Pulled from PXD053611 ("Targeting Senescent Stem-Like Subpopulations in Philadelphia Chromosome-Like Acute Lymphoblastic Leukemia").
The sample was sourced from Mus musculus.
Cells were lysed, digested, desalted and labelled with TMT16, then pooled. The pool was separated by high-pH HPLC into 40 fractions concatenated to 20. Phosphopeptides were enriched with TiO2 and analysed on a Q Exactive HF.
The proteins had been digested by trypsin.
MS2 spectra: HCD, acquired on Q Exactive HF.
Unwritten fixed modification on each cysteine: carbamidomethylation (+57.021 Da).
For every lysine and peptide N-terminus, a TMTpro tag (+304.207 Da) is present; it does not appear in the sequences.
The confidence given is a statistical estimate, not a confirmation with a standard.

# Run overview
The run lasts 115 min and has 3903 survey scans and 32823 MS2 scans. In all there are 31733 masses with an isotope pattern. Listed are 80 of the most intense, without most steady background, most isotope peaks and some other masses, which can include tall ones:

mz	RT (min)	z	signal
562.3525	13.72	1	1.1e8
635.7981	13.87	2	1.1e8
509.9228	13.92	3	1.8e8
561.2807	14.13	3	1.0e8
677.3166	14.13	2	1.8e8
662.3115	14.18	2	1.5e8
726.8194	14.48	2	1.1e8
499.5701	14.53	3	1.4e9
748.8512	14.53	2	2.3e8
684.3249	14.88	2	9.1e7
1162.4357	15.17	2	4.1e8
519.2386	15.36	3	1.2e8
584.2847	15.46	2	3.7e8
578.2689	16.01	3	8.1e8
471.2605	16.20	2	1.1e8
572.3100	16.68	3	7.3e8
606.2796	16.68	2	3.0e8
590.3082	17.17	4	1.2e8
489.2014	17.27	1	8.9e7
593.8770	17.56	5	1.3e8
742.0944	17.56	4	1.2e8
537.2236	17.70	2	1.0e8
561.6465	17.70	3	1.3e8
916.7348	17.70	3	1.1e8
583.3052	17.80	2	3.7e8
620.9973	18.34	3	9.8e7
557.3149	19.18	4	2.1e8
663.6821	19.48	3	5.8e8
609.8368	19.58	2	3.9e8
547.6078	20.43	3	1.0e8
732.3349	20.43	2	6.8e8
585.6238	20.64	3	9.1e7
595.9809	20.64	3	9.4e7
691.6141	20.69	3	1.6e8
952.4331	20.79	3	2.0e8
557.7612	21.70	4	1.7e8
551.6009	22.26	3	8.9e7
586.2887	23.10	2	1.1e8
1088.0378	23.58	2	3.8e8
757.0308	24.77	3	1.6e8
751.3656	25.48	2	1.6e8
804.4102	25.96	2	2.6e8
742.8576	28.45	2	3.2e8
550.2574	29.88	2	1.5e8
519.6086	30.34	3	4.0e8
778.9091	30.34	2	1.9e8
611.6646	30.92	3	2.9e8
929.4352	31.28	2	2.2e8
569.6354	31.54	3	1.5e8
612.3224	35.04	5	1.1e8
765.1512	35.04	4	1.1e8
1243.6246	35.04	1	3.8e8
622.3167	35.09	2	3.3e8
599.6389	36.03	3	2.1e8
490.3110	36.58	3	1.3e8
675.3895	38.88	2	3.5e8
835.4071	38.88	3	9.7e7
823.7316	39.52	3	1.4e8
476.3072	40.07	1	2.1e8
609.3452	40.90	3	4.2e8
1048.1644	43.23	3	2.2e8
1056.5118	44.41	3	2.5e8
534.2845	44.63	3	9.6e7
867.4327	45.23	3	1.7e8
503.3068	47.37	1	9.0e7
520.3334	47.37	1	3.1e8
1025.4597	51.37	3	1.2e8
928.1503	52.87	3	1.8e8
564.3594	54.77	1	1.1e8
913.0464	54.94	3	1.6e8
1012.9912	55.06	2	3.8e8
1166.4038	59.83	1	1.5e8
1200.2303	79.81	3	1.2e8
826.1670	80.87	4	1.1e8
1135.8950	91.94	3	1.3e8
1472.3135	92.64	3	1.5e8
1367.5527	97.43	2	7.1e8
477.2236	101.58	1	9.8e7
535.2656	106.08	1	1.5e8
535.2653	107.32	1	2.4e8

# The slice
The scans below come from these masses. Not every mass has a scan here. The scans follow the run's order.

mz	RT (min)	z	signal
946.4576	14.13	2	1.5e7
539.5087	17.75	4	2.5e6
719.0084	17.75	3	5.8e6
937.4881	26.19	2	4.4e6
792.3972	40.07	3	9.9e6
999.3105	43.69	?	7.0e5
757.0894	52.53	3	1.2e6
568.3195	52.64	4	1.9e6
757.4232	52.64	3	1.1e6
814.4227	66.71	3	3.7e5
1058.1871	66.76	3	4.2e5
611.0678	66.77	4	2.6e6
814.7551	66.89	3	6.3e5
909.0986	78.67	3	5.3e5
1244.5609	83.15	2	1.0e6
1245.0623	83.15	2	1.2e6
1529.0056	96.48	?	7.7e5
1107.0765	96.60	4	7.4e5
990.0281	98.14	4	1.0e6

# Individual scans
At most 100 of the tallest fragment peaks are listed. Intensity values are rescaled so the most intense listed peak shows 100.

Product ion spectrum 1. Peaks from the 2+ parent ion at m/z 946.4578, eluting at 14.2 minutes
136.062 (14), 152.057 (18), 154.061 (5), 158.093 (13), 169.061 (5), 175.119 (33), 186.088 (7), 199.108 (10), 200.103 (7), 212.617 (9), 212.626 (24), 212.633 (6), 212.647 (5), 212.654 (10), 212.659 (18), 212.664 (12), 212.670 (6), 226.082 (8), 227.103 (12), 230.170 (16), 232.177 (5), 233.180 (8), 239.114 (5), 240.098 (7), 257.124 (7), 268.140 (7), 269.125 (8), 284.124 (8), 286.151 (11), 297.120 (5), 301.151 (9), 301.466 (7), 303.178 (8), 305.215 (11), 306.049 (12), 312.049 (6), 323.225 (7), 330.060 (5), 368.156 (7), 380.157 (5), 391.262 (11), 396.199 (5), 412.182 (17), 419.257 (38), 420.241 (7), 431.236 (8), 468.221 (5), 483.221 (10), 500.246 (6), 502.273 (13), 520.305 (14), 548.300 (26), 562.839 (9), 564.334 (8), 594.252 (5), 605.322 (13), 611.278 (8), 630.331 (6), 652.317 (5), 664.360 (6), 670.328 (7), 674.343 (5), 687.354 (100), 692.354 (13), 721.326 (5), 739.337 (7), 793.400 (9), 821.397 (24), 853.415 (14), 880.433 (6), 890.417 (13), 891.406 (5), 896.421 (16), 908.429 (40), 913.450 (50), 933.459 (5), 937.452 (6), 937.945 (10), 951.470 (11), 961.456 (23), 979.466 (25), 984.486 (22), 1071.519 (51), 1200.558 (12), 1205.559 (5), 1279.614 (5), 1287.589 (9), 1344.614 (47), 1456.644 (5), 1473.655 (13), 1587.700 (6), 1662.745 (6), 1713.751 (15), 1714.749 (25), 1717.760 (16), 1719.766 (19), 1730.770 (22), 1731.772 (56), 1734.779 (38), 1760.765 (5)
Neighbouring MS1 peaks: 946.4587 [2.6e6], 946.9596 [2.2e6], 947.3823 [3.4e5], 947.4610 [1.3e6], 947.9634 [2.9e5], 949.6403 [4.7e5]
Sequences that fit:
  NEGSESAPEGQAQQR 99%
Marked peaks:
- y1-NH3, 158.093
- y1, 175.119
- internal GQ, 186.088
- internal PE-CO, 199.108
- internal QA, 200.103
- internal PE, 227.103
- internal QQ, 257.124
- internal PEG, 284.124
- y2-NH3, 286.151
- y2, 303.178
- tag ion, 305.215
- a1, 391.262
- internal PEGQ, 412.182
- b1, 419.257
- y3, 431.236
- internal PEGQA, 483.221
- y4, 502.273
- a2, 520.305
- b2, 548.300
- b3, 605.322
- internal PEGQAQ, 611.278
- y5, 630.331
- a4, 664.360
- y6-NH3, 670.328
- b4-H2O, 674.343
- y6, 687.354
- b4, 692.354
- a5, 793.400
- b5, 821.397
- a6, 880.433
- b6-H2O, 890.417
- b6-NH3, 891.406
- y8-NH3, 896.421
- b6, 908.429
- y8, 913.450
- parent-H2O++, 937.452
- parent-NH3++, 937.945
- a7, 951.470
- b7-H2O, 961.456
- b7, 979.466
- y9, 984.486
- y10, 1071.519
- y11, 1200.558
- b9, 1205.559
- y12, 1287.589
- y13, 1344.614
- y14, 1473.655

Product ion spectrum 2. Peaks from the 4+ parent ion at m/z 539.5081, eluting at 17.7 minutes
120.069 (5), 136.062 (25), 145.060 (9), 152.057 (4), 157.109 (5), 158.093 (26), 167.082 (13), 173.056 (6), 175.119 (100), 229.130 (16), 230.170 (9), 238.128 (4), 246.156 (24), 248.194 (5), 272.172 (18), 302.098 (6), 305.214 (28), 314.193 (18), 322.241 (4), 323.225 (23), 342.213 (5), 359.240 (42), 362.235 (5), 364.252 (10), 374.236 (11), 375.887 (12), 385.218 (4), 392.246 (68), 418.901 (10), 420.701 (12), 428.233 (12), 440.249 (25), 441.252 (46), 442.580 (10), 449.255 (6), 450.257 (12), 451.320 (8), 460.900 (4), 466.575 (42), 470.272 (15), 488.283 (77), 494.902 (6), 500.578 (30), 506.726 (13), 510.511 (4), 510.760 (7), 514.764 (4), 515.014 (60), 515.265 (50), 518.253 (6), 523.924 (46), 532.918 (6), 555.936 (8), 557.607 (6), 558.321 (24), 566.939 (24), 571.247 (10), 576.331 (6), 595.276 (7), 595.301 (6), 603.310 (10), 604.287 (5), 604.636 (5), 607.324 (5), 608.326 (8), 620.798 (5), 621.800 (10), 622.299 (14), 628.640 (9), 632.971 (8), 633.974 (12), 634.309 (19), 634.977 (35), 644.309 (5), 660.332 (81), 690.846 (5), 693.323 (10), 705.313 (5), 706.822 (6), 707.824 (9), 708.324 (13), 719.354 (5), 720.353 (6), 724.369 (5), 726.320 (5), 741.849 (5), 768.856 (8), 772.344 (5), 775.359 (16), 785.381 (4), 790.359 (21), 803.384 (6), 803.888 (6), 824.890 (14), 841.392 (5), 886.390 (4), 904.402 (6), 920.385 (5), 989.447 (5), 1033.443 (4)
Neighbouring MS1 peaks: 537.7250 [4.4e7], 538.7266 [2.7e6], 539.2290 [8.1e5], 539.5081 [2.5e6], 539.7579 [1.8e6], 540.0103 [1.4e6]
Sequences that fit:
  SPS[Phospho]PGRREEDGDELAR 95%
Marked peaks:
- internal DG-CO, 145.060
- y1-H2O, 157.109
- y1-NH3, 158.093
- internal DG, 173.056
- y1, 175.119
- y2-NH3, 229.130
- y2, 246.156
- internal EDG, 302.098
- tag ion, 305.214
- y3-NH3, 342.213
- y3, 359.240
- a1, 364.252
- b1, 392.246
- y4-H2O, 470.272
- y4, 488.283
- y13+++, 500.578
- parent-H3PO4++++, 515.014
- parent-H3PO4++++ isotope, 515.265
- b3-H3PO4, 558.321
- y10++, 595.276
- y5, 603.310
- y6, 660.332
- y12-NH3++, 693.323
- y13-NH3++, 741.849
- y7, 775.359
- b12-H3PO4++, 785.381
- y8-H2O, 886.390
- y8, 904.402
- y9, 1033.443

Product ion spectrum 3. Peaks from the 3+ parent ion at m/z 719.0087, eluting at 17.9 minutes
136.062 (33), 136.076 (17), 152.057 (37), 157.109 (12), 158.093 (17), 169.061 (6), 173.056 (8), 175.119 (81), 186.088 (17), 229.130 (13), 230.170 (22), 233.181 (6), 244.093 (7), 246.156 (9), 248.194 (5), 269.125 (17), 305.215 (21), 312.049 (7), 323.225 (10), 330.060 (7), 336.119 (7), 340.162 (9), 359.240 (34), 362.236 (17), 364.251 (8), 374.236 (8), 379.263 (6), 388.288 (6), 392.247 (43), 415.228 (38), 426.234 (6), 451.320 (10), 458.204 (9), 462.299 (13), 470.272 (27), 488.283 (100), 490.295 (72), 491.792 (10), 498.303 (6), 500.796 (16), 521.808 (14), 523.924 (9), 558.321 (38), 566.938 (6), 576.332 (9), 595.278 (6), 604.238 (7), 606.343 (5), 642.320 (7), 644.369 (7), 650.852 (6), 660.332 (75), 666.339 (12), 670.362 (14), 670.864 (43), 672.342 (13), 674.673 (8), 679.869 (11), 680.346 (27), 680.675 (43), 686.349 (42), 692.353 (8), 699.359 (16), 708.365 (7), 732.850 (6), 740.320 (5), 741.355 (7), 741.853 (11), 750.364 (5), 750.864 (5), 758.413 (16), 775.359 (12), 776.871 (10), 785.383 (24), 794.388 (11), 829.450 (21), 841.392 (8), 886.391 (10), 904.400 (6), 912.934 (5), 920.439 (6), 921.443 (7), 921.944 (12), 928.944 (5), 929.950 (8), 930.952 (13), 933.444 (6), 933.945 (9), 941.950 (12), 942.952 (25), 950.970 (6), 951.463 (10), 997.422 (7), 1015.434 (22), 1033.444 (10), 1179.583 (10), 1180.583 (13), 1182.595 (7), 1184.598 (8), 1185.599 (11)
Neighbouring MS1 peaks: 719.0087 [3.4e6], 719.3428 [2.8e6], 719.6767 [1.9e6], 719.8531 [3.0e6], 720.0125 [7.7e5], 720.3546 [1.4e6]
The same neutral mass as scan 2, in a different charge state and at about the same time. Recurring here: that scan's y2, y3, y4, y6, y7, y8, y9 and y10++.
Sequences that fit:
  SPS[Phospho]PGRREEDGDELAR 98%
Marked peaks:
- y1-H2O, 157.109
- y1-NH3, 158.093
- internal DG, 173.056
- y1, 175.119
- y2-NH3, 229.130
- y2, 246.156
- tag ion, 305.215
- y3, 359.240
- a1, 364.251
- b1, 392.247
- y4-H2O, 470.272
- y4, 488.283
- b3-H3PO4, 558.321
- y10++, 595.278
- y6-H2O, 642.320
- y6, 660.332
- parent-H3PO4+++, 686.349
- b10-H3PO4++, 699.359
- y13-H2O++, 741.355
- y13-NH3++, 741.853
- y13++, 750.364
- y13++ isotope, 750.864
- y7, 775.359
- b12-H3PO4++, 785.383
- y8-H2O, 886.391
- y8, 904.400
- y9-H2O, 1015.434
- y9, 1033.444

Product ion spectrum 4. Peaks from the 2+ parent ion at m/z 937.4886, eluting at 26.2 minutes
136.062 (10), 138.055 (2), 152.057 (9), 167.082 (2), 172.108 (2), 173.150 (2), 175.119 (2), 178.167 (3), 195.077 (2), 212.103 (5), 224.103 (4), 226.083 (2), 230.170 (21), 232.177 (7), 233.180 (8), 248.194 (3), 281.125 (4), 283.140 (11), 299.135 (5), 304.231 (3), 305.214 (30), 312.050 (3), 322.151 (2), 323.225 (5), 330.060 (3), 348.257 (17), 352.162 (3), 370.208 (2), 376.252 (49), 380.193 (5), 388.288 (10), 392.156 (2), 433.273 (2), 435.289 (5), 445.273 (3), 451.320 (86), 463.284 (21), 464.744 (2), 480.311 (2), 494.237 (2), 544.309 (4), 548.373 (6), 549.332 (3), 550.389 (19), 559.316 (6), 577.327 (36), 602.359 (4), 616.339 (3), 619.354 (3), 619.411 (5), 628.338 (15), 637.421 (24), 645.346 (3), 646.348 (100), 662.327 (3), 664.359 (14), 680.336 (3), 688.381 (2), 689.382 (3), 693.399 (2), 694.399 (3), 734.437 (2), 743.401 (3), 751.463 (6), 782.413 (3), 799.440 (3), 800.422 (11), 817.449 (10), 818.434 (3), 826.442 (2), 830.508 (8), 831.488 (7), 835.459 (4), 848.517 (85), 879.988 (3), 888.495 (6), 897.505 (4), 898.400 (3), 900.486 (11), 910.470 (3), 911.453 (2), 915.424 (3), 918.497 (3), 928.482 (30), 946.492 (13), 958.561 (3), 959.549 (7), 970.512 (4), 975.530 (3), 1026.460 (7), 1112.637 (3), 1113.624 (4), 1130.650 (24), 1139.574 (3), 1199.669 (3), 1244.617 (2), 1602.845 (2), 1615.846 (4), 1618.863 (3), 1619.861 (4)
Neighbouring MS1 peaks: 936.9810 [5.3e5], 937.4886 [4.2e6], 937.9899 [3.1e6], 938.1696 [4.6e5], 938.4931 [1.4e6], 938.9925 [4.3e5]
Sequences that fit:
  ASNS[Phospho]PGQPNSVK 99%
Marked peaks:
- internal PN, 212.103
- internal PNS-H2O, 281.125
- internal PGQ, 283.140
- internal PNS, 299.135
- tag ion, 305.214
- a1, 348.257
- b1, 376.252
- internal PGQP, 380.193
- a2, 435.289
- b2-H2O, 445.273
- y1, 451.320
- b2, 463.284
- internal PGQPN, 494.237
- a3, 549.332
- y2, 550.389
- b3-H2O, 559.316
- b3, 577.327
- y3-H2O, 619.411
- y3, 637.421
- b4-H3PO4, 646.348
- y4-NH3, 734.437
- b5-H3PO4, 743.401
- y4, 751.463
- b6-H3PO4, 800.422
- y5-H2O, 830.508
- y5-NH3, 831.488
- y5, 848.517
- parent-H3PO4++, 888.495
- b6, 898.400
- parent-H2O++, 928.482
- y6-H2O, 958.561
- y6-NH3, 959.549
- b7, 1026.460
- y8-H2O, 1112.637
- y8-NH3, 1113.624
- y8, 1130.650
- b9-H3PO4, 1139.574
- y9-H3PO4, 1199.669

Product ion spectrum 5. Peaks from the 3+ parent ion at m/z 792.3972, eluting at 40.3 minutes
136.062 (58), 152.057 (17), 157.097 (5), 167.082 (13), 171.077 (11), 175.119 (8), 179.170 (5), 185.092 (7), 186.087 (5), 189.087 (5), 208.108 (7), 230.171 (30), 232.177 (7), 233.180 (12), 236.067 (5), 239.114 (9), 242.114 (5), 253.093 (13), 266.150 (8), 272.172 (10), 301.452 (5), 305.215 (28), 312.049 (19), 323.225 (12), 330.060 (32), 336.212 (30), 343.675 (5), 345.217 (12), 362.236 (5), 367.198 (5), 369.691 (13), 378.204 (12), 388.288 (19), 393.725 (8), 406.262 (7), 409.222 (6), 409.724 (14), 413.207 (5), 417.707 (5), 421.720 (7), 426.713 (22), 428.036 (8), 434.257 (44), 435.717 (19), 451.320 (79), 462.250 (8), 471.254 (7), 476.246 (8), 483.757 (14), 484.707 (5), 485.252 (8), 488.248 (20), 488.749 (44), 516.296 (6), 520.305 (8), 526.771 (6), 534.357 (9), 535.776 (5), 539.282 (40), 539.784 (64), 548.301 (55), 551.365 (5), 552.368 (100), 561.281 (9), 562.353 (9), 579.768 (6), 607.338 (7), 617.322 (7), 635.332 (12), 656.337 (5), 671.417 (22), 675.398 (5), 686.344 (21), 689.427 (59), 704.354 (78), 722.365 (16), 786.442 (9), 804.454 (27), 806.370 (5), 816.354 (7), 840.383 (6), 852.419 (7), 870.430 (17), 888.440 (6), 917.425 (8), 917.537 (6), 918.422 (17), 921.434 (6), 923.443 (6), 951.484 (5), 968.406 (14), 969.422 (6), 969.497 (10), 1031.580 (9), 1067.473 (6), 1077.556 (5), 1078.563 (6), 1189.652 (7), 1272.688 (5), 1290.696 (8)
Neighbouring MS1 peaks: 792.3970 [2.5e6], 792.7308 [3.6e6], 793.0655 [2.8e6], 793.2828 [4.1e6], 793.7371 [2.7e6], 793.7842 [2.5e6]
Sequences that fit:
  ENSS[Phospho]PSVTSANLDHTK 60%
  ENSSPS[Phospho]VTSANLDHTK 35%
The doubt is over which residue is modified.
Marked peaks for the leading candidate:
- internal PS-CO, 157.097
- internal PS-H2O, 167.082
- internal TS-H2O, 171.077
- internal PS, 185.092
- internal AN, 186.087
- internal TS, 189.087
- internal HT, 239.114
- internal DH, 253.093
- tag ion, 305.215
- y3-H2O++, 336.212
- y3++, 345.217
- y4-H2O++, 393.725
- a1, 406.262
- b1, 434.257
- y1, 451.320
- y6++, 516.296
- a2, 520.305
- y2-H2O, 534.357
- b2, 548.301
- y2, 552.368
- a3, 607.338
- b3-H2O, 617.322
- b3, 635.332
- y3-H2O, 671.417
- y3, 689.427
- b4-H3PO4, 704.354
- y4-H2O, 786.442
- y4, 804.454
- b6-H3PO4, 888.440
- y5, 917.537
- b6-H2O, 968.406
- y6, 1031.580
- b7-H2O, 1067.473
- y8, 1189.652
- y9-H2O, 1272.688
- y9, 1290.696

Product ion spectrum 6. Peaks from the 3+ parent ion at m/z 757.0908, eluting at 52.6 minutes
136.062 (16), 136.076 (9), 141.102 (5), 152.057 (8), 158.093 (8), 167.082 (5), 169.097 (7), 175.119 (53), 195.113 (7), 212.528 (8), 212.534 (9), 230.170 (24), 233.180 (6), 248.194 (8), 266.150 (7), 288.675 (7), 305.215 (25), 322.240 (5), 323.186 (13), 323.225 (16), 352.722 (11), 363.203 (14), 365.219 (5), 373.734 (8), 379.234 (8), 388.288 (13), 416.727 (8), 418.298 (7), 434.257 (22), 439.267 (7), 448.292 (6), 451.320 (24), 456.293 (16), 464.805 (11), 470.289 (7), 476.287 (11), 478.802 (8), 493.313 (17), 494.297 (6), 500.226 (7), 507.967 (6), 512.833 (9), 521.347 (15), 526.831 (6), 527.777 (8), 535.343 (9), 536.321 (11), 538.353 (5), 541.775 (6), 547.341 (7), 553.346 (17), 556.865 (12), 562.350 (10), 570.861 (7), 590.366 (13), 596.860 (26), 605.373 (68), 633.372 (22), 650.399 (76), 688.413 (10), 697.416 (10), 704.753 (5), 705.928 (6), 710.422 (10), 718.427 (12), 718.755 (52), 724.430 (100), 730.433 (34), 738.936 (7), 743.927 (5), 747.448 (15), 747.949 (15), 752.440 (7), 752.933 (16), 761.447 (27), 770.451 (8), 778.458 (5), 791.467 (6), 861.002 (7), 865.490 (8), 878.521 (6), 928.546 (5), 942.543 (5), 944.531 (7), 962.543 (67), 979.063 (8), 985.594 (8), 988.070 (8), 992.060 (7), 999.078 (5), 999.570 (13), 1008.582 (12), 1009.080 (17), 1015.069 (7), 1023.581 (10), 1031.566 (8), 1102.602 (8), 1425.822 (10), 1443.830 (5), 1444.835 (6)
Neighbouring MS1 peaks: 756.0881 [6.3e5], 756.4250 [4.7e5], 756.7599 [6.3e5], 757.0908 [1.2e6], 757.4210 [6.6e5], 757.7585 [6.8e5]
Sequences that fit:
  ERRPLIAS[Phospho]PSQPPPALR 99%
Marked peaks:
- internal PA-CO, 141.102
- y1-NH3, 158.093
- internal PA, 169.097
- y1, 175.119
- internal PP, 195.113
- internal PPA, 266.150
- tag ion, 305.215
- internal PPPA, 363.203
- b3-NH3++, 365.219
- b3++, 373.734
- internal PPAL, 379.234
- b1, 434.257
- y4-NH3, 439.267
- y4, 456.293
- b5-NH3++, 470.289
- internal PPPAL, 476.287
- b5++, 478.802
- b6-NH3++, 526.831
- b6++, 535.343
- y5-NH3, 536.321
- y5, 553.346
- b7-NH3++, 562.350
- b7++, 570.861
- b8-H3PO4++, 605.373
- y6-NH3, 633.372
- y6, 650.399
- b10-H3PO4++, 697.416
- parent-H3PO4+++, 724.430
- b11-H3PO4++, 761.447
- y7, 778.458
- y15-H3PO4++, 791.467
- y8, 865.490
- b15-H3PO4++, 942.543
- y9-H2O, 944.531
- y9, 962.543
- b16-H3PO4++, 999.078
- y10-H3PO4, 1031.566
- y11-H3PO4, 1102.602
- y14-H3PO4, 1425.822

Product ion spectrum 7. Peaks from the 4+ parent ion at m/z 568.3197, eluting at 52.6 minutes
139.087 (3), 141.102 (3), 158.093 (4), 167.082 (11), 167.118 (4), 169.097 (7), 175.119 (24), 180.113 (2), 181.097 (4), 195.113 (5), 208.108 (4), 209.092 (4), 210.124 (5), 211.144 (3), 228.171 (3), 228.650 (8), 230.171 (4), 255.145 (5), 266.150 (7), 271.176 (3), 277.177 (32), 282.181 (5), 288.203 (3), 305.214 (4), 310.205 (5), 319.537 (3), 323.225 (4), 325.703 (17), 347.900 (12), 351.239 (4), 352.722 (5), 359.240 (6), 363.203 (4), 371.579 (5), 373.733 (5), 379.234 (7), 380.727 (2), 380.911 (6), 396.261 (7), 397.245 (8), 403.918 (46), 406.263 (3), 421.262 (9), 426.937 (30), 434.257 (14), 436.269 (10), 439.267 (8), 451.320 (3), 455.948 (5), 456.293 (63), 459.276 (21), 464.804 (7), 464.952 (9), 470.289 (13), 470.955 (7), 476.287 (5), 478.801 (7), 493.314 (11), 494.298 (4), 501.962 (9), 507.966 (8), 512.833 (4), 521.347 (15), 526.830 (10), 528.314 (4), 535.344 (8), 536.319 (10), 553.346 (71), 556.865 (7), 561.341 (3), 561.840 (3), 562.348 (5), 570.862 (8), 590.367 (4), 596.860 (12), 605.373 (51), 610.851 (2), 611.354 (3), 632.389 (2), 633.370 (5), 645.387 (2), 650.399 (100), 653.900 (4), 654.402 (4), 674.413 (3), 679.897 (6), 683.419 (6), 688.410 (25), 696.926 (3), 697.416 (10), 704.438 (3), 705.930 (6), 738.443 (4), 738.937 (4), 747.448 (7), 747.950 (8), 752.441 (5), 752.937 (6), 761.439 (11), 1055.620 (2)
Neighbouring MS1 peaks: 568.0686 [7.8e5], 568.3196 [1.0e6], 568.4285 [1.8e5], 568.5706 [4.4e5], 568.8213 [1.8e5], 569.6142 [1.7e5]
Sequences that fit:
  ERRPLIAS[Phospho]PSQPPPALR as its M+1 isotope 99%
Marked peaks:
- internal PA-CO, 141.102
- y1-NH3, 158.093
- internal PP-CO, 167.118
- internal PA, 169.097
- y1, 175.119
- internal PP, 195.113
- internal PL, 211.144
- y4++, 228.650
- internal PPA, 266.150
- y2-NH3, 271.176
- y5++, 277.177
- internal PAL, 282.181
- y2, 288.203
- tag ion, 305.214
- b5+++, 319.537
- y6++, 325.703
- y3, 359.240
- internal PPPA, 363.203
- b3++, 373.733
- internal PPAL, 379.234
- b7+++, 380.911
- a1, 406.263
- b1, 434.257
- y4-NH3, 439.267
- y4, 456.293
- b5-NH3++, 470.289
- internal PPPAL, 476.287
- b5++, 478.801
- b6-NH3++, 526.830
- b6++, 535.344
- y5-NH3, 536.319
- y5, 553.346
- b7-NH3++, 562.348
- b7++, 570.862
- b8-H3PO4++, 605.373
- y6-NH3, 633.370
- y6, 650.399
- b9-H3PO4++, 653.900
- b9-H3PO4++ isotope, 654.402
- b10-H3PO4++, 697.416

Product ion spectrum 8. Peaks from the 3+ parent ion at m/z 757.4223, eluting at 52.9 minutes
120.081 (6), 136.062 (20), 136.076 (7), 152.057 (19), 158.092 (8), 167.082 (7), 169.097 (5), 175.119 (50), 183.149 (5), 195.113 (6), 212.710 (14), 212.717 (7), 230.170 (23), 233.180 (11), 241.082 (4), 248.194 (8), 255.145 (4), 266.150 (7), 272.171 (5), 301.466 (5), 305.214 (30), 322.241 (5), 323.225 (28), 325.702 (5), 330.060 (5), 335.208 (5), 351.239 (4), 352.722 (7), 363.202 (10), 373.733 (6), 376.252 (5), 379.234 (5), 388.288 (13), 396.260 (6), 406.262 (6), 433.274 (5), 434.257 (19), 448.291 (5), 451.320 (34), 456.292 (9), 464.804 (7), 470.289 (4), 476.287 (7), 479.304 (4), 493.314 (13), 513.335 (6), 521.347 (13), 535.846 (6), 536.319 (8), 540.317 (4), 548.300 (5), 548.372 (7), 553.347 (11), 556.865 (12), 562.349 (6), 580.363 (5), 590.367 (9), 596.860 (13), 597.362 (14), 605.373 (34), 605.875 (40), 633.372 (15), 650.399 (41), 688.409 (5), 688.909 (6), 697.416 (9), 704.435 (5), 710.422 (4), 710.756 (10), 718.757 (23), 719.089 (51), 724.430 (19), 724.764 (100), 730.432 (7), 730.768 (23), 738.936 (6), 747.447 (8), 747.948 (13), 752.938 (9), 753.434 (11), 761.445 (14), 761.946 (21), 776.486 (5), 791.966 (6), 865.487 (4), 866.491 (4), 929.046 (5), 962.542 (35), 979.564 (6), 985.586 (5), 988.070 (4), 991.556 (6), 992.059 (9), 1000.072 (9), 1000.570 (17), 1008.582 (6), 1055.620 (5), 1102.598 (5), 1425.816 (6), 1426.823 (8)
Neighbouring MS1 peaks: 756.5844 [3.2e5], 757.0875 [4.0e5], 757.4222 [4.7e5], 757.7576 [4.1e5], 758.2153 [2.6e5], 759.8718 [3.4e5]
Sequences that fit:
  ERRPLIAS[Phospho]PSQPPPALR as its M+1 isotope 99%
Marked peaks:
- y1-NH3, 158.092
- y1, 175.119
- internal PPA, 266.150
- tag ion, 305.214
- y6++, 325.702
- internal PPPA, 363.202
- b3++, 373.733
- internal PPAL, 379.234
- a1, 406.262
- b1, 434.257
- y4, 456.292
- b5-NH3++, 470.289
- internal PPPAL, 476.287
- y5-NH3, 536.319
- y5, 553.347
- b7-NH3++, 562.349
- b8-H3PO4++, 605.373
- b8-H3PO4++ isotope, 605.875
- y6-NH3, 633.372
- y6, 650.399
- b10-H3PO4++, 697.416
- parent-H3PO4+++, 724.430
- parent-H3PO4+++ isotope, 724.764
- y8, 865.487
- y8 isotope, 866.491
- y9, 962.542
- y11-H3PO4, 1102.598
- y14-H3PO4, 1425.816
- y14-H3PO4 isotope, 1426.823

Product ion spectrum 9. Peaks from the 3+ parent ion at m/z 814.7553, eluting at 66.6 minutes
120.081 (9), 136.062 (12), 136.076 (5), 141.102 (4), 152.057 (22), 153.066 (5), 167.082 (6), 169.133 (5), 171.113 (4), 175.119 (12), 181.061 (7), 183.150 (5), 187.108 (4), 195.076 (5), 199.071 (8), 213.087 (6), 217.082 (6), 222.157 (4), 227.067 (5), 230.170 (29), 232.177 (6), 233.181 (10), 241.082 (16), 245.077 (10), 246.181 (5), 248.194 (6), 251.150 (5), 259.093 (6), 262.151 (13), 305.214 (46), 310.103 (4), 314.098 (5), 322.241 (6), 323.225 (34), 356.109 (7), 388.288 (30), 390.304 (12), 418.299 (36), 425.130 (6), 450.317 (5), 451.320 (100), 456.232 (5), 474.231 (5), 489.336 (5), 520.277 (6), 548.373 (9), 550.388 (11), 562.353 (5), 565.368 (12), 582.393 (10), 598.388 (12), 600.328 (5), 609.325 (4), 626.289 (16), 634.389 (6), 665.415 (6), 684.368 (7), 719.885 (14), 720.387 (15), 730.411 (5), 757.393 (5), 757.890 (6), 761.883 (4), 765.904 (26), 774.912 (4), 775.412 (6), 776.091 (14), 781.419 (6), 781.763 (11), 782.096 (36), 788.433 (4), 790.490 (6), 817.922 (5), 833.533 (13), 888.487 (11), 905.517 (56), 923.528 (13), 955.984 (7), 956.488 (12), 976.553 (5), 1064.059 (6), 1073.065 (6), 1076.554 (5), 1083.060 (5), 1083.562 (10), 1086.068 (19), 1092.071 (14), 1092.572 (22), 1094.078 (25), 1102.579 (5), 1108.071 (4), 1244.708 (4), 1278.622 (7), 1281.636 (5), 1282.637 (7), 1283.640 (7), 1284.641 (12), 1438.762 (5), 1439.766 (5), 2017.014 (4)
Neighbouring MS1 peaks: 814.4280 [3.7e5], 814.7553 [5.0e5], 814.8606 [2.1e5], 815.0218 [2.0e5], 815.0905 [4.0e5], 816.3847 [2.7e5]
Sequences that fit:
  LFS[Phospho]RDAPGREDNTFK as its M+1 isotope 99%
Marked peaks:
- F immonium, 120.081
- tag ion, 305.214
- a1, 390.304
- b1, 418.299
- y1, 451.320
- y6-H2O++, 520.277
- b2, 565.368
- y2, 598.388
- b3-H3PO4, 634.389
- y9++, 684.368
- y10++, 719.885
- y10++ isotope, 720.387
- b11-H3PO4++, 765.904
- parent-H3PO4+++, 781.763
- parent-H3PO4+++ isotope, 782.096
- b4-H3PO4, 790.490
- b5-H3PO4, 905.517
- b6-H3PO4, 976.553
- y10, 1438.762
- y10 isotope, 1439.766

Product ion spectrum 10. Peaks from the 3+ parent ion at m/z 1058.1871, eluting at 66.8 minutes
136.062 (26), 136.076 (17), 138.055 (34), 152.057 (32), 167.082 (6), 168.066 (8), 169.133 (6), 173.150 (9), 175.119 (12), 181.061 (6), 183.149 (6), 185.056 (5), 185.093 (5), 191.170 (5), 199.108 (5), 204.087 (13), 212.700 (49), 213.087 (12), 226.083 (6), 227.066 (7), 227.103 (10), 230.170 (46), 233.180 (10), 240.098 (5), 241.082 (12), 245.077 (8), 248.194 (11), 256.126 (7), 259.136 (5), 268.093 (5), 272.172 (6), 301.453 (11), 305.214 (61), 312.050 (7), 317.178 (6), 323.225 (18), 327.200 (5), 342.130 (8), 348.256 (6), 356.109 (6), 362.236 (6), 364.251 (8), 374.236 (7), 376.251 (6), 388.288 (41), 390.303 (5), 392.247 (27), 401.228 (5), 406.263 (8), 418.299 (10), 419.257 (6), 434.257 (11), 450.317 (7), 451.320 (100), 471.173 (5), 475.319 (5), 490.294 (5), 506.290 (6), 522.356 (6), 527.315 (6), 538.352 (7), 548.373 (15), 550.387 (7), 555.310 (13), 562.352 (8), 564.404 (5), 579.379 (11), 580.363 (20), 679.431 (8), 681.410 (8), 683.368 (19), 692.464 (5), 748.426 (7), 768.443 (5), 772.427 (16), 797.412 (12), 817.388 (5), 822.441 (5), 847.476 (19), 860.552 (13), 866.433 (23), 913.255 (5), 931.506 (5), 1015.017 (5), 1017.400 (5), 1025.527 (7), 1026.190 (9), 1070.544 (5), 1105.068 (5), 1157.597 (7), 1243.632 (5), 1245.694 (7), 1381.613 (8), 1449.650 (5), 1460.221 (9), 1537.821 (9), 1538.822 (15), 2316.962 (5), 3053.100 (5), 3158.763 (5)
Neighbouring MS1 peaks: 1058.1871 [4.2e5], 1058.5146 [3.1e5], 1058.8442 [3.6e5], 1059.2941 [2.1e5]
Sequences that fit:
  SYQNS[Phospho]PSSEDGIRPLPEYSTEK 98%
Marked peaks:
- Y immonium, 136.076
- tag ion, 305.214
- a1, 364.251
- b1, 392.247
- y1, 451.320
- a2, 527.315
- b2, 555.310
- y2-H2O, 562.352
- y2, 580.363
- y3, 681.410
- b3, 683.368
- y4, 768.443
- b4, 797.412
- y12++, 847.476
- b5-H3PO4, 866.433
- y5, 931.506
- parent-H3PO4+++, 1025.527
- y17++, 1105.068
- y7, 1157.597
- b10-H3PO4, 1381.613

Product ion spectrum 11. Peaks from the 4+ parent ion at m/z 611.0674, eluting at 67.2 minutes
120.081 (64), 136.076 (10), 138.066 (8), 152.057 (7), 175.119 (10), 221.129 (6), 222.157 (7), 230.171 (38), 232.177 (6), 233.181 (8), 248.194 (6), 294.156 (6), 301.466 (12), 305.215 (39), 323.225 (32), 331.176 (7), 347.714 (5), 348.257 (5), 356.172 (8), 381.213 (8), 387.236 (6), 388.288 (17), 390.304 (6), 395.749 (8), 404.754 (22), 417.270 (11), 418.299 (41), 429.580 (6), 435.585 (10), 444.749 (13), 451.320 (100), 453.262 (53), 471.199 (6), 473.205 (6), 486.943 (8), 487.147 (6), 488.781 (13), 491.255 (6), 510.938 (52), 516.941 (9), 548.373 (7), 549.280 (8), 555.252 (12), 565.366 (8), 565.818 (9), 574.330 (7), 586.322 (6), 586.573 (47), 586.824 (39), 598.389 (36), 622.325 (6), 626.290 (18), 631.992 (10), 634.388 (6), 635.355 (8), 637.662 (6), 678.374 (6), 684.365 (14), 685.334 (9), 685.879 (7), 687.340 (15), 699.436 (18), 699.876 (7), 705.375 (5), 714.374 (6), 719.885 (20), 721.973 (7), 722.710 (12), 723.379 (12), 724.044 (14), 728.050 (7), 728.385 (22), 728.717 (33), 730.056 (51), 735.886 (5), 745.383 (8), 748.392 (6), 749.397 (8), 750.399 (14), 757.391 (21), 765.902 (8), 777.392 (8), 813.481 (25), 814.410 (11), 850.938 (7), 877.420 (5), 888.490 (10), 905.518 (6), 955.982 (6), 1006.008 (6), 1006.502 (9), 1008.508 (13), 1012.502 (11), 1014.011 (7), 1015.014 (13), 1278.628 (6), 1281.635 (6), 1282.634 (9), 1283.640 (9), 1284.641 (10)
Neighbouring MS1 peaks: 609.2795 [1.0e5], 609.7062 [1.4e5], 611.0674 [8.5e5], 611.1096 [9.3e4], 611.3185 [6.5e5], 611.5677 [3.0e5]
Sequences that fit:
  LFS[Phospho]RDAPGREDNTFK 99%
Marked peaks:
- F immonium, 120.081
- tag ion, 305.215
- a1, 390.304
- b4-H3PO4++, 395.749
- b1, 418.299
- y1, 451.320
- b5-H3PO4++, 453.262
- b6-H3PO4++, 488.781
- internal PGRED, 555.252
- b2, 565.366
- b8-H3PO4++, 565.818
- parent-H3PO4++++, 586.573
- parent-H3PO4++++ isotope, 586.824
- y2, 598.389
- b3-H3PO4, 634.388
- y9++, 684.365
- y3, 699.436
- y10++, 719.885
- b11-H3PO4++, 765.902
- y11++, 777.392
- y4, 813.481
- b5-H3PO4, 905.518

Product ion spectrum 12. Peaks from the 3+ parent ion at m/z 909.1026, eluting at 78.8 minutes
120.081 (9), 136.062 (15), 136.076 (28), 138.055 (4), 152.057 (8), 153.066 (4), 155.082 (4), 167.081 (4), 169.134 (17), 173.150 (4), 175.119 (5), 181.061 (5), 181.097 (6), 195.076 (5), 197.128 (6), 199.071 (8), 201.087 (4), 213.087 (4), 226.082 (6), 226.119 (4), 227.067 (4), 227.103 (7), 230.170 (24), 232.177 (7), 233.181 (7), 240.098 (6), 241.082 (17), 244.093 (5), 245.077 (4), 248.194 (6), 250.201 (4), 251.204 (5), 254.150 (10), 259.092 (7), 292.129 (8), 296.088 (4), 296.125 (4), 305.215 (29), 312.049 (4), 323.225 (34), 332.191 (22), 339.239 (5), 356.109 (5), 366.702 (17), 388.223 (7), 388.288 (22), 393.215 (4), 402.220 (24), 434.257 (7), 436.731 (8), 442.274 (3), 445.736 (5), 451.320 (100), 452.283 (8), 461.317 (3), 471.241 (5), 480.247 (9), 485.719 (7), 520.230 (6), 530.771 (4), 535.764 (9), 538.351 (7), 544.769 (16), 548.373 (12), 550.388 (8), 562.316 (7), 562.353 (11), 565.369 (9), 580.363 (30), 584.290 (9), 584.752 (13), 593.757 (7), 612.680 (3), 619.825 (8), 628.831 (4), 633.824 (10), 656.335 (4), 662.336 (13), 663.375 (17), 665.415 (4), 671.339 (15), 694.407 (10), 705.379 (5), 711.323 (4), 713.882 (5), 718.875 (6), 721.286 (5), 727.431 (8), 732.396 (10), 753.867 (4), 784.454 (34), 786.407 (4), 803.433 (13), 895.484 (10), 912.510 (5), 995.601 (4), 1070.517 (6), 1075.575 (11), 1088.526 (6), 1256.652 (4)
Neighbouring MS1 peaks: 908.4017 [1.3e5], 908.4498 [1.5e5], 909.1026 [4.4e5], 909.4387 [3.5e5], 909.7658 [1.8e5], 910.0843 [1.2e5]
Sequences that fit: unassigned

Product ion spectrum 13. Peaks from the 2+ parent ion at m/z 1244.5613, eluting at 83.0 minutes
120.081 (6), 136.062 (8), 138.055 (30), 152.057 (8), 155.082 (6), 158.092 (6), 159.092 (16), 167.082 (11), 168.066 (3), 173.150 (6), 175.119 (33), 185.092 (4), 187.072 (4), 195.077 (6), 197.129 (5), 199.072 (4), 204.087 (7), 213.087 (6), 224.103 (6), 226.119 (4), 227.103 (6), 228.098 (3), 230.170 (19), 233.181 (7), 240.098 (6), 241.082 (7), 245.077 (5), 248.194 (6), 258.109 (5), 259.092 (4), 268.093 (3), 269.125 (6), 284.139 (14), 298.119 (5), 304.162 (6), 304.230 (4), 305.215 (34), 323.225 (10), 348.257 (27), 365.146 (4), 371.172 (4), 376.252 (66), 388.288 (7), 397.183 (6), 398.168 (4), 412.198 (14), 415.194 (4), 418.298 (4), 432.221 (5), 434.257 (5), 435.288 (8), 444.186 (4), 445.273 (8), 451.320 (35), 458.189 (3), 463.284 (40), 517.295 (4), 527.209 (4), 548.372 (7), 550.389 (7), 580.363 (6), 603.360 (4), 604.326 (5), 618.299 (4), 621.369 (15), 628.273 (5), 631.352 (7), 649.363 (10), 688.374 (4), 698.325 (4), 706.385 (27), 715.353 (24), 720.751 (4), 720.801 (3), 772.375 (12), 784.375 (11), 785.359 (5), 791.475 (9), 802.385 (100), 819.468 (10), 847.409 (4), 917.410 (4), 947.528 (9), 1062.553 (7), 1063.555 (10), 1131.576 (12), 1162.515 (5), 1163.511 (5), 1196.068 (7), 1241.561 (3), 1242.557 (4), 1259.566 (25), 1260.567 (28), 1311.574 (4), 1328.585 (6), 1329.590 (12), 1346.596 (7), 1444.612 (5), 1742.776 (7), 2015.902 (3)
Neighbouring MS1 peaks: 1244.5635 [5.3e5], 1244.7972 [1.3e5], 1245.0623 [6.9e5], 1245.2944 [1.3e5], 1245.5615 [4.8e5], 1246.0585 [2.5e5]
Sequences that fit:
  ASWGLQDS[Phospho]PGSTDSPWQER 99%
Marked peaks:
- internal PG, 155.082
- y1-NH3, 158.092
- W immonium, 159.092
- internal SP-H2O, 167.082
- y1, 175.119
- internal SP, 185.092
- internal QE-H2O, 240.098
- internal QE, 258.109
- internal PW, 284.139
- y2, 304.162
- tag ion, 305.215
- a1, 348.257
- internal SPW, 371.172
- b1, 376.252
- internal PWQ, 412.198
- y3-NH3, 415.194
- y3, 432.221
- a2, 435.288
- internal WQE, 444.186
- b2-H2O, 445.273
- internal PGSTD, 458.189
- b2, 463.284
- y4, 618.299
- a3, 621.369
- b3-H2O, 631.352
- b3, 649.363
- b4-H2O, 688.374
- y5-NH3, 698.325
- b4, 706.385
- y5, 715.353
- y6-H2O, 784.375
- y6-NH3, 785.359
- a5, 791.475
- y6, 802.385
- b5, 819.468
- y7, 917.410
- b6, 947.528
- b7, 1062.553
- b8-H3PO4, 1131.576
- y10, 1162.515
- y10 isotope, 1163.511
- y11-H2O, 1241.561
- y11-H2O isotope, 1242.557
- y11, 1259.566
- y11 isotope, 1260.567
- y12-H3PO4, 1328.585

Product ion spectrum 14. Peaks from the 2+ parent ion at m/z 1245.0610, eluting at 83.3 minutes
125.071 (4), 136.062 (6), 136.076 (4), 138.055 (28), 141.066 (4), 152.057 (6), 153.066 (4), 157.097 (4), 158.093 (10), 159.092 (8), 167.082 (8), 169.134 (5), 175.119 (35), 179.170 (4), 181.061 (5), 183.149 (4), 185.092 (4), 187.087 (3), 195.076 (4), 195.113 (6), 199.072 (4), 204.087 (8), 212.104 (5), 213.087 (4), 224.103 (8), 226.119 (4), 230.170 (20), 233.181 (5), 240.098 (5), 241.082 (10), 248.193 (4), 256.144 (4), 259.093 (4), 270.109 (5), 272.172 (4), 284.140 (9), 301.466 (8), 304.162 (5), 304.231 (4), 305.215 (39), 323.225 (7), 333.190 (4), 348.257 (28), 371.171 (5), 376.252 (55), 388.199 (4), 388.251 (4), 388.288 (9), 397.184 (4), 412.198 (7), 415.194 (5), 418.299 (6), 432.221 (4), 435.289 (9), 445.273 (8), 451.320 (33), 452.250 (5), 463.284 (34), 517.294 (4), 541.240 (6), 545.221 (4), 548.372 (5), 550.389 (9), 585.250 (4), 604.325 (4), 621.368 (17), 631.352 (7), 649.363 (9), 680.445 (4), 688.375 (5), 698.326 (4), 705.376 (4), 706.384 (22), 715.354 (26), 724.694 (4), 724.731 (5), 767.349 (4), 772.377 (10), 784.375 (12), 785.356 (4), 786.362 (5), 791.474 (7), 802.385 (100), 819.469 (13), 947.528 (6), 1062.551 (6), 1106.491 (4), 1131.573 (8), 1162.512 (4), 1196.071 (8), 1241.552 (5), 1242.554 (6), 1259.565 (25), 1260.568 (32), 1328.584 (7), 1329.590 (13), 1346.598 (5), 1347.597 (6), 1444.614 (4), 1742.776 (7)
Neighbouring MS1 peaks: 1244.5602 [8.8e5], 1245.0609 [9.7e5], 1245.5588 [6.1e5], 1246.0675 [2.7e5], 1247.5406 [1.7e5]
Sequences that fit:
  ASWGLQDS[Phospho]PGSTDSPWQER as its M+1 isotope 99%
Marked peaks:
- internal SP-CO, 157.097
- y1-NH3, 158.093
- W immonium, 159.092
- internal SP-H2O, 167.082
- y1, 175.119
- internal SP, 185.092
- internal PW-CO, 256.144
- internal PW, 284.140
- y2, 304.162
- tag ion, 305.215
- a1, 348.257
- internal SPW, 371.171
- b1, 376.252
- internal PWQ, 412.198
- y3-NH3, 415.194
- y3, 432.221
- a2, 435.289
- b2-H2O, 445.273
- b2, 463.284
- internal PWQE, 541.240
- internal PGSTDS, 545.221
- a3, 621.368
- b3-H2O, 631.352
- b3, 649.363
- b4-H2O, 688.375
- y5-NH3, 698.326
- b4, 706.384
- y5, 715.354
- y6-H2O, 784.375
- y6-NH3, 785.356
- y6-NH3 isotope, 786.362
- a5, 791.474
- y6, 802.385
- b5, 819.469
- b6, 947.528
- b7, 1062.551
- b8-H3PO4, 1131.573
- y10, 1162.512
- y11-H2O, 1241.552
- y11-H2O isotope, 1242.554
- y11, 1259.565
- y11 isotope, 1260.568
- y12-H3PO4, 1328.584
- y12-H3PO4 isotope, 1329.590

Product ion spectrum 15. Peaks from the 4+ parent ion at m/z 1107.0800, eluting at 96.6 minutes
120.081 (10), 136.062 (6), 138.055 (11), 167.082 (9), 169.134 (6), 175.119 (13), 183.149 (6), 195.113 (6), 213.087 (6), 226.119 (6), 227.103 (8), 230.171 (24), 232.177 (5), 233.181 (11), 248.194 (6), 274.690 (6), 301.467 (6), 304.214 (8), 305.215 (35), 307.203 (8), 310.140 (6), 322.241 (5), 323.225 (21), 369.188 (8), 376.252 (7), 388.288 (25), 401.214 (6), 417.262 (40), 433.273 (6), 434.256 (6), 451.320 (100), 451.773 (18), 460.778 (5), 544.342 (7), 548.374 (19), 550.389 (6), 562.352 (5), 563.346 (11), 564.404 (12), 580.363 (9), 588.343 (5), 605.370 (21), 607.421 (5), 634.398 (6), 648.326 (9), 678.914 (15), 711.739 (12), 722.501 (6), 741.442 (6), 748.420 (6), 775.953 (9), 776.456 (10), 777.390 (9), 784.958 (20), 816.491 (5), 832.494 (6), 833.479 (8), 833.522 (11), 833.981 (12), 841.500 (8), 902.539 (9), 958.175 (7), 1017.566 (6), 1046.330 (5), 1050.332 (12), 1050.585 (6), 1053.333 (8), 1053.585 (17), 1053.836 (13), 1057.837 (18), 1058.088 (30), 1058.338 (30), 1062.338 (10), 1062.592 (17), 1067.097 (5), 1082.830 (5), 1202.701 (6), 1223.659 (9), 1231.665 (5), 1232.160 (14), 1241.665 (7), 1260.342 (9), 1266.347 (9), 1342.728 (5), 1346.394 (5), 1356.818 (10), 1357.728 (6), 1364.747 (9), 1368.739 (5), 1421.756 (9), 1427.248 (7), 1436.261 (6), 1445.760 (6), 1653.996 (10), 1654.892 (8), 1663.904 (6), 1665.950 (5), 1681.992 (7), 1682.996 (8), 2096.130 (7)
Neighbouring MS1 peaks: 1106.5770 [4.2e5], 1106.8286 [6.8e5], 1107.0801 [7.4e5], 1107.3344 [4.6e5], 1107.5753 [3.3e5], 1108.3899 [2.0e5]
Sequences that fit:
  GSRPPLILQSQSLPCSS[Phospho]PRDVPPDILLDS[Phospho]PERK as its M+2 isotope 75%
  GSRPPLILQSQSLPCS[Phospho]SPRDVPPDILLDS[Phospho]PERK as its M+2 isotope 10%
The doubt is over which residue is modified.
Marked peaks for the leading candidate:
- y2++, 304.214
- tag ion, 305.215
- internal PPD, 310.140
- internal PRD, 369.188
- y4++, 417.262
- y1, 451.320
- y5-H3PO4++, 451.773
- b3-NH3, 588.343
- b3, 605.370
- y2, 607.421
- y9-H3PO4++, 678.914
- b11++, 741.442
- b12-H2O++, 775.953
- b12-H2O++ isotope, 776.456
- b12++, 784.958
- y4-NH3, 816.491
- b13-H2O++, 832.494
- y12-H3PO4++, 833.479
- y4, 833.522
- y12-H3PO4++ isotope, 833.981
- b13++, 841.500
- y5-H3PO4, 902.539
- y6-H3PO4, 1017.566
- y16-H3PO4++, 1067.097
- b20-H3PO4++, 1232.160
- y9-H3PO4, 1356.818
- b24-H3PO4++, 1436.261
- a13, 1653.996
- y12-H3PO4, 1665.950
- b13, 1681.992
- b13 isotope, 1682.996

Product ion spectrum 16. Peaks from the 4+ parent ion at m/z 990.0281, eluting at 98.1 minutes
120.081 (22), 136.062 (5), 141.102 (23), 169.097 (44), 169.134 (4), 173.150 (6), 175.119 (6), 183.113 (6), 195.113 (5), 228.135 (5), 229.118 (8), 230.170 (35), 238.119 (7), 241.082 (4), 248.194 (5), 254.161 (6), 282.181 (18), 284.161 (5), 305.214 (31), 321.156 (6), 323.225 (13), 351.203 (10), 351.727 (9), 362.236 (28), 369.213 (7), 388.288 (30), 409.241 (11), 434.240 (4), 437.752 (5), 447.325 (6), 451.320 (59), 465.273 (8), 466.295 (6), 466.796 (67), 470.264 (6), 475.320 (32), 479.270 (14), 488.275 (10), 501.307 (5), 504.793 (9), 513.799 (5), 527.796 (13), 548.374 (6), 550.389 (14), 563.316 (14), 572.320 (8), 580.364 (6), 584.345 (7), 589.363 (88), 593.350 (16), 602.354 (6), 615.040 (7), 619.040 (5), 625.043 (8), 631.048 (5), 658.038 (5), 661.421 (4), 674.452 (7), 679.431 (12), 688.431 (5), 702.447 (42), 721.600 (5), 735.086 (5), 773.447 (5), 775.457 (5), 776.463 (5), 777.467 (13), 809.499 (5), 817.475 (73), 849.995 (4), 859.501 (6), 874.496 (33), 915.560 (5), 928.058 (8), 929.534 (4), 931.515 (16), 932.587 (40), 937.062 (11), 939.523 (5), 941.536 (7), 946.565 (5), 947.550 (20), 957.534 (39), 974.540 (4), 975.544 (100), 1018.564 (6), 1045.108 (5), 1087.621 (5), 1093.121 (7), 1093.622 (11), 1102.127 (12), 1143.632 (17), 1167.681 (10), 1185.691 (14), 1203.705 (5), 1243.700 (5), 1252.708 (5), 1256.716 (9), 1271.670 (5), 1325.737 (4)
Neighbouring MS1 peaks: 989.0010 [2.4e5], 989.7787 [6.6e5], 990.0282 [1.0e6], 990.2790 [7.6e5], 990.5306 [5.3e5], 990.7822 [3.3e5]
Sequences that fit:
  GLNLDGTPALSTLGGFS[Phospho]PASKPSS[Phospho]PREVK as its M+1 isotope 55%
  GLNLDGTPALS[Phospho]TLGGFSPASKPSS[Phospho]PREVK as its M+1 isotope 25%
  GLNLDGTPALST[Phospho]LGGFSPASKPSS[Phospho]PREVK as its M+1 isotope 15%
The doubt is over which residue is modified.
Marked peaks for the leading candidate:
- F immonium, 120.081
- internal PA-CO, 141.102
- internal PA, 169.097
- internal LN, 228.135
- internal LD, 229.118
- internal PR, 254.161
- internal PAL, 282.181
- tag ion, 305.214
- b1, 362.236
- internal PALS, 369.213
- a2, 447.325
- y1, 451.320
- y5++, 466.796
- internal PALST, 470.264
- b2, 475.320
- y6-H3PO4++, 501.307
- y2, 550.389
- b3, 589.363
- y8-H3PO4++, 593.350
- y3-H2O, 661.421
- a4, 674.452
- y3, 679.431
- internal PASK, 688.431
- b4, 702.447
- y9-H3PO4++, 809.499
- b5, 817.475
- b6, 874.496
- y5-NH3, 915.560
- y5, 932.587
- y12-H3PO4++, 937.062
- a7, 947.550
- b7-H2O, 957.534
- b7, 975.544
- b9, 1143.632
- y8-H3PO4, 1185.691
- b10, 1256.716
- b11-H2O, 1325.737

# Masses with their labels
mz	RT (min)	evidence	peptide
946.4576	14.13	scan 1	NEGSESAPEGQAQQR
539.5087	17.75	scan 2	SPS[Phospho]PGRREEDGDELAR
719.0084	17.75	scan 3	SPS[Phospho]PGRREEDGDELAR
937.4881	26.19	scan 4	ASNS[Phospho]PGQPNSVK
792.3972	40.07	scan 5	ENSS[Phospho]PSVTSANLDHTK (site uncertain)
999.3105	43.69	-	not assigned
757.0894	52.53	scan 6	ERRPLIAS[Phospho]PSQPPPALR
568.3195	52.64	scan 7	ERRPLIAS[Phospho]PSQPPPALR as its M+1 isotope
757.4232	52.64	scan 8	ERRPLIAS[Phospho]PSQPPPALR as its M+1 isotope
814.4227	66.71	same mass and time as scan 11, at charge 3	LFS[Phospho]RDAPGREDNTFK
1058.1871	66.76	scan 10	SYQNS[Phospho]PSSEDGIRPLPEYSTEK
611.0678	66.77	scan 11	LFS[Phospho]RDAPGREDNTFK
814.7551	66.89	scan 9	LFS[Phospho]RDAPGREDNTFK as its M+1 isotope
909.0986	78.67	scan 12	not assigned
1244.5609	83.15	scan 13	ASWGLQDS[Phospho]PGSTDSPWQER
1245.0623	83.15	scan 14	ASWGLQDS[Phospho]PGSTDSPWQER as its M+1 isotope
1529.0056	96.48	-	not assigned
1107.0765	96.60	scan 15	GSRPPLILQSQSLPCSS[Phospho]PRDVPPDILLDS[Phospho]PERK as its M+2 isotope (site uncertain)
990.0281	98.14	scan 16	GLNLDGTPALSTLGGFS[Phospho]PASKPSS[Phospho]PREVK as its M+1 isotope (site uncertain)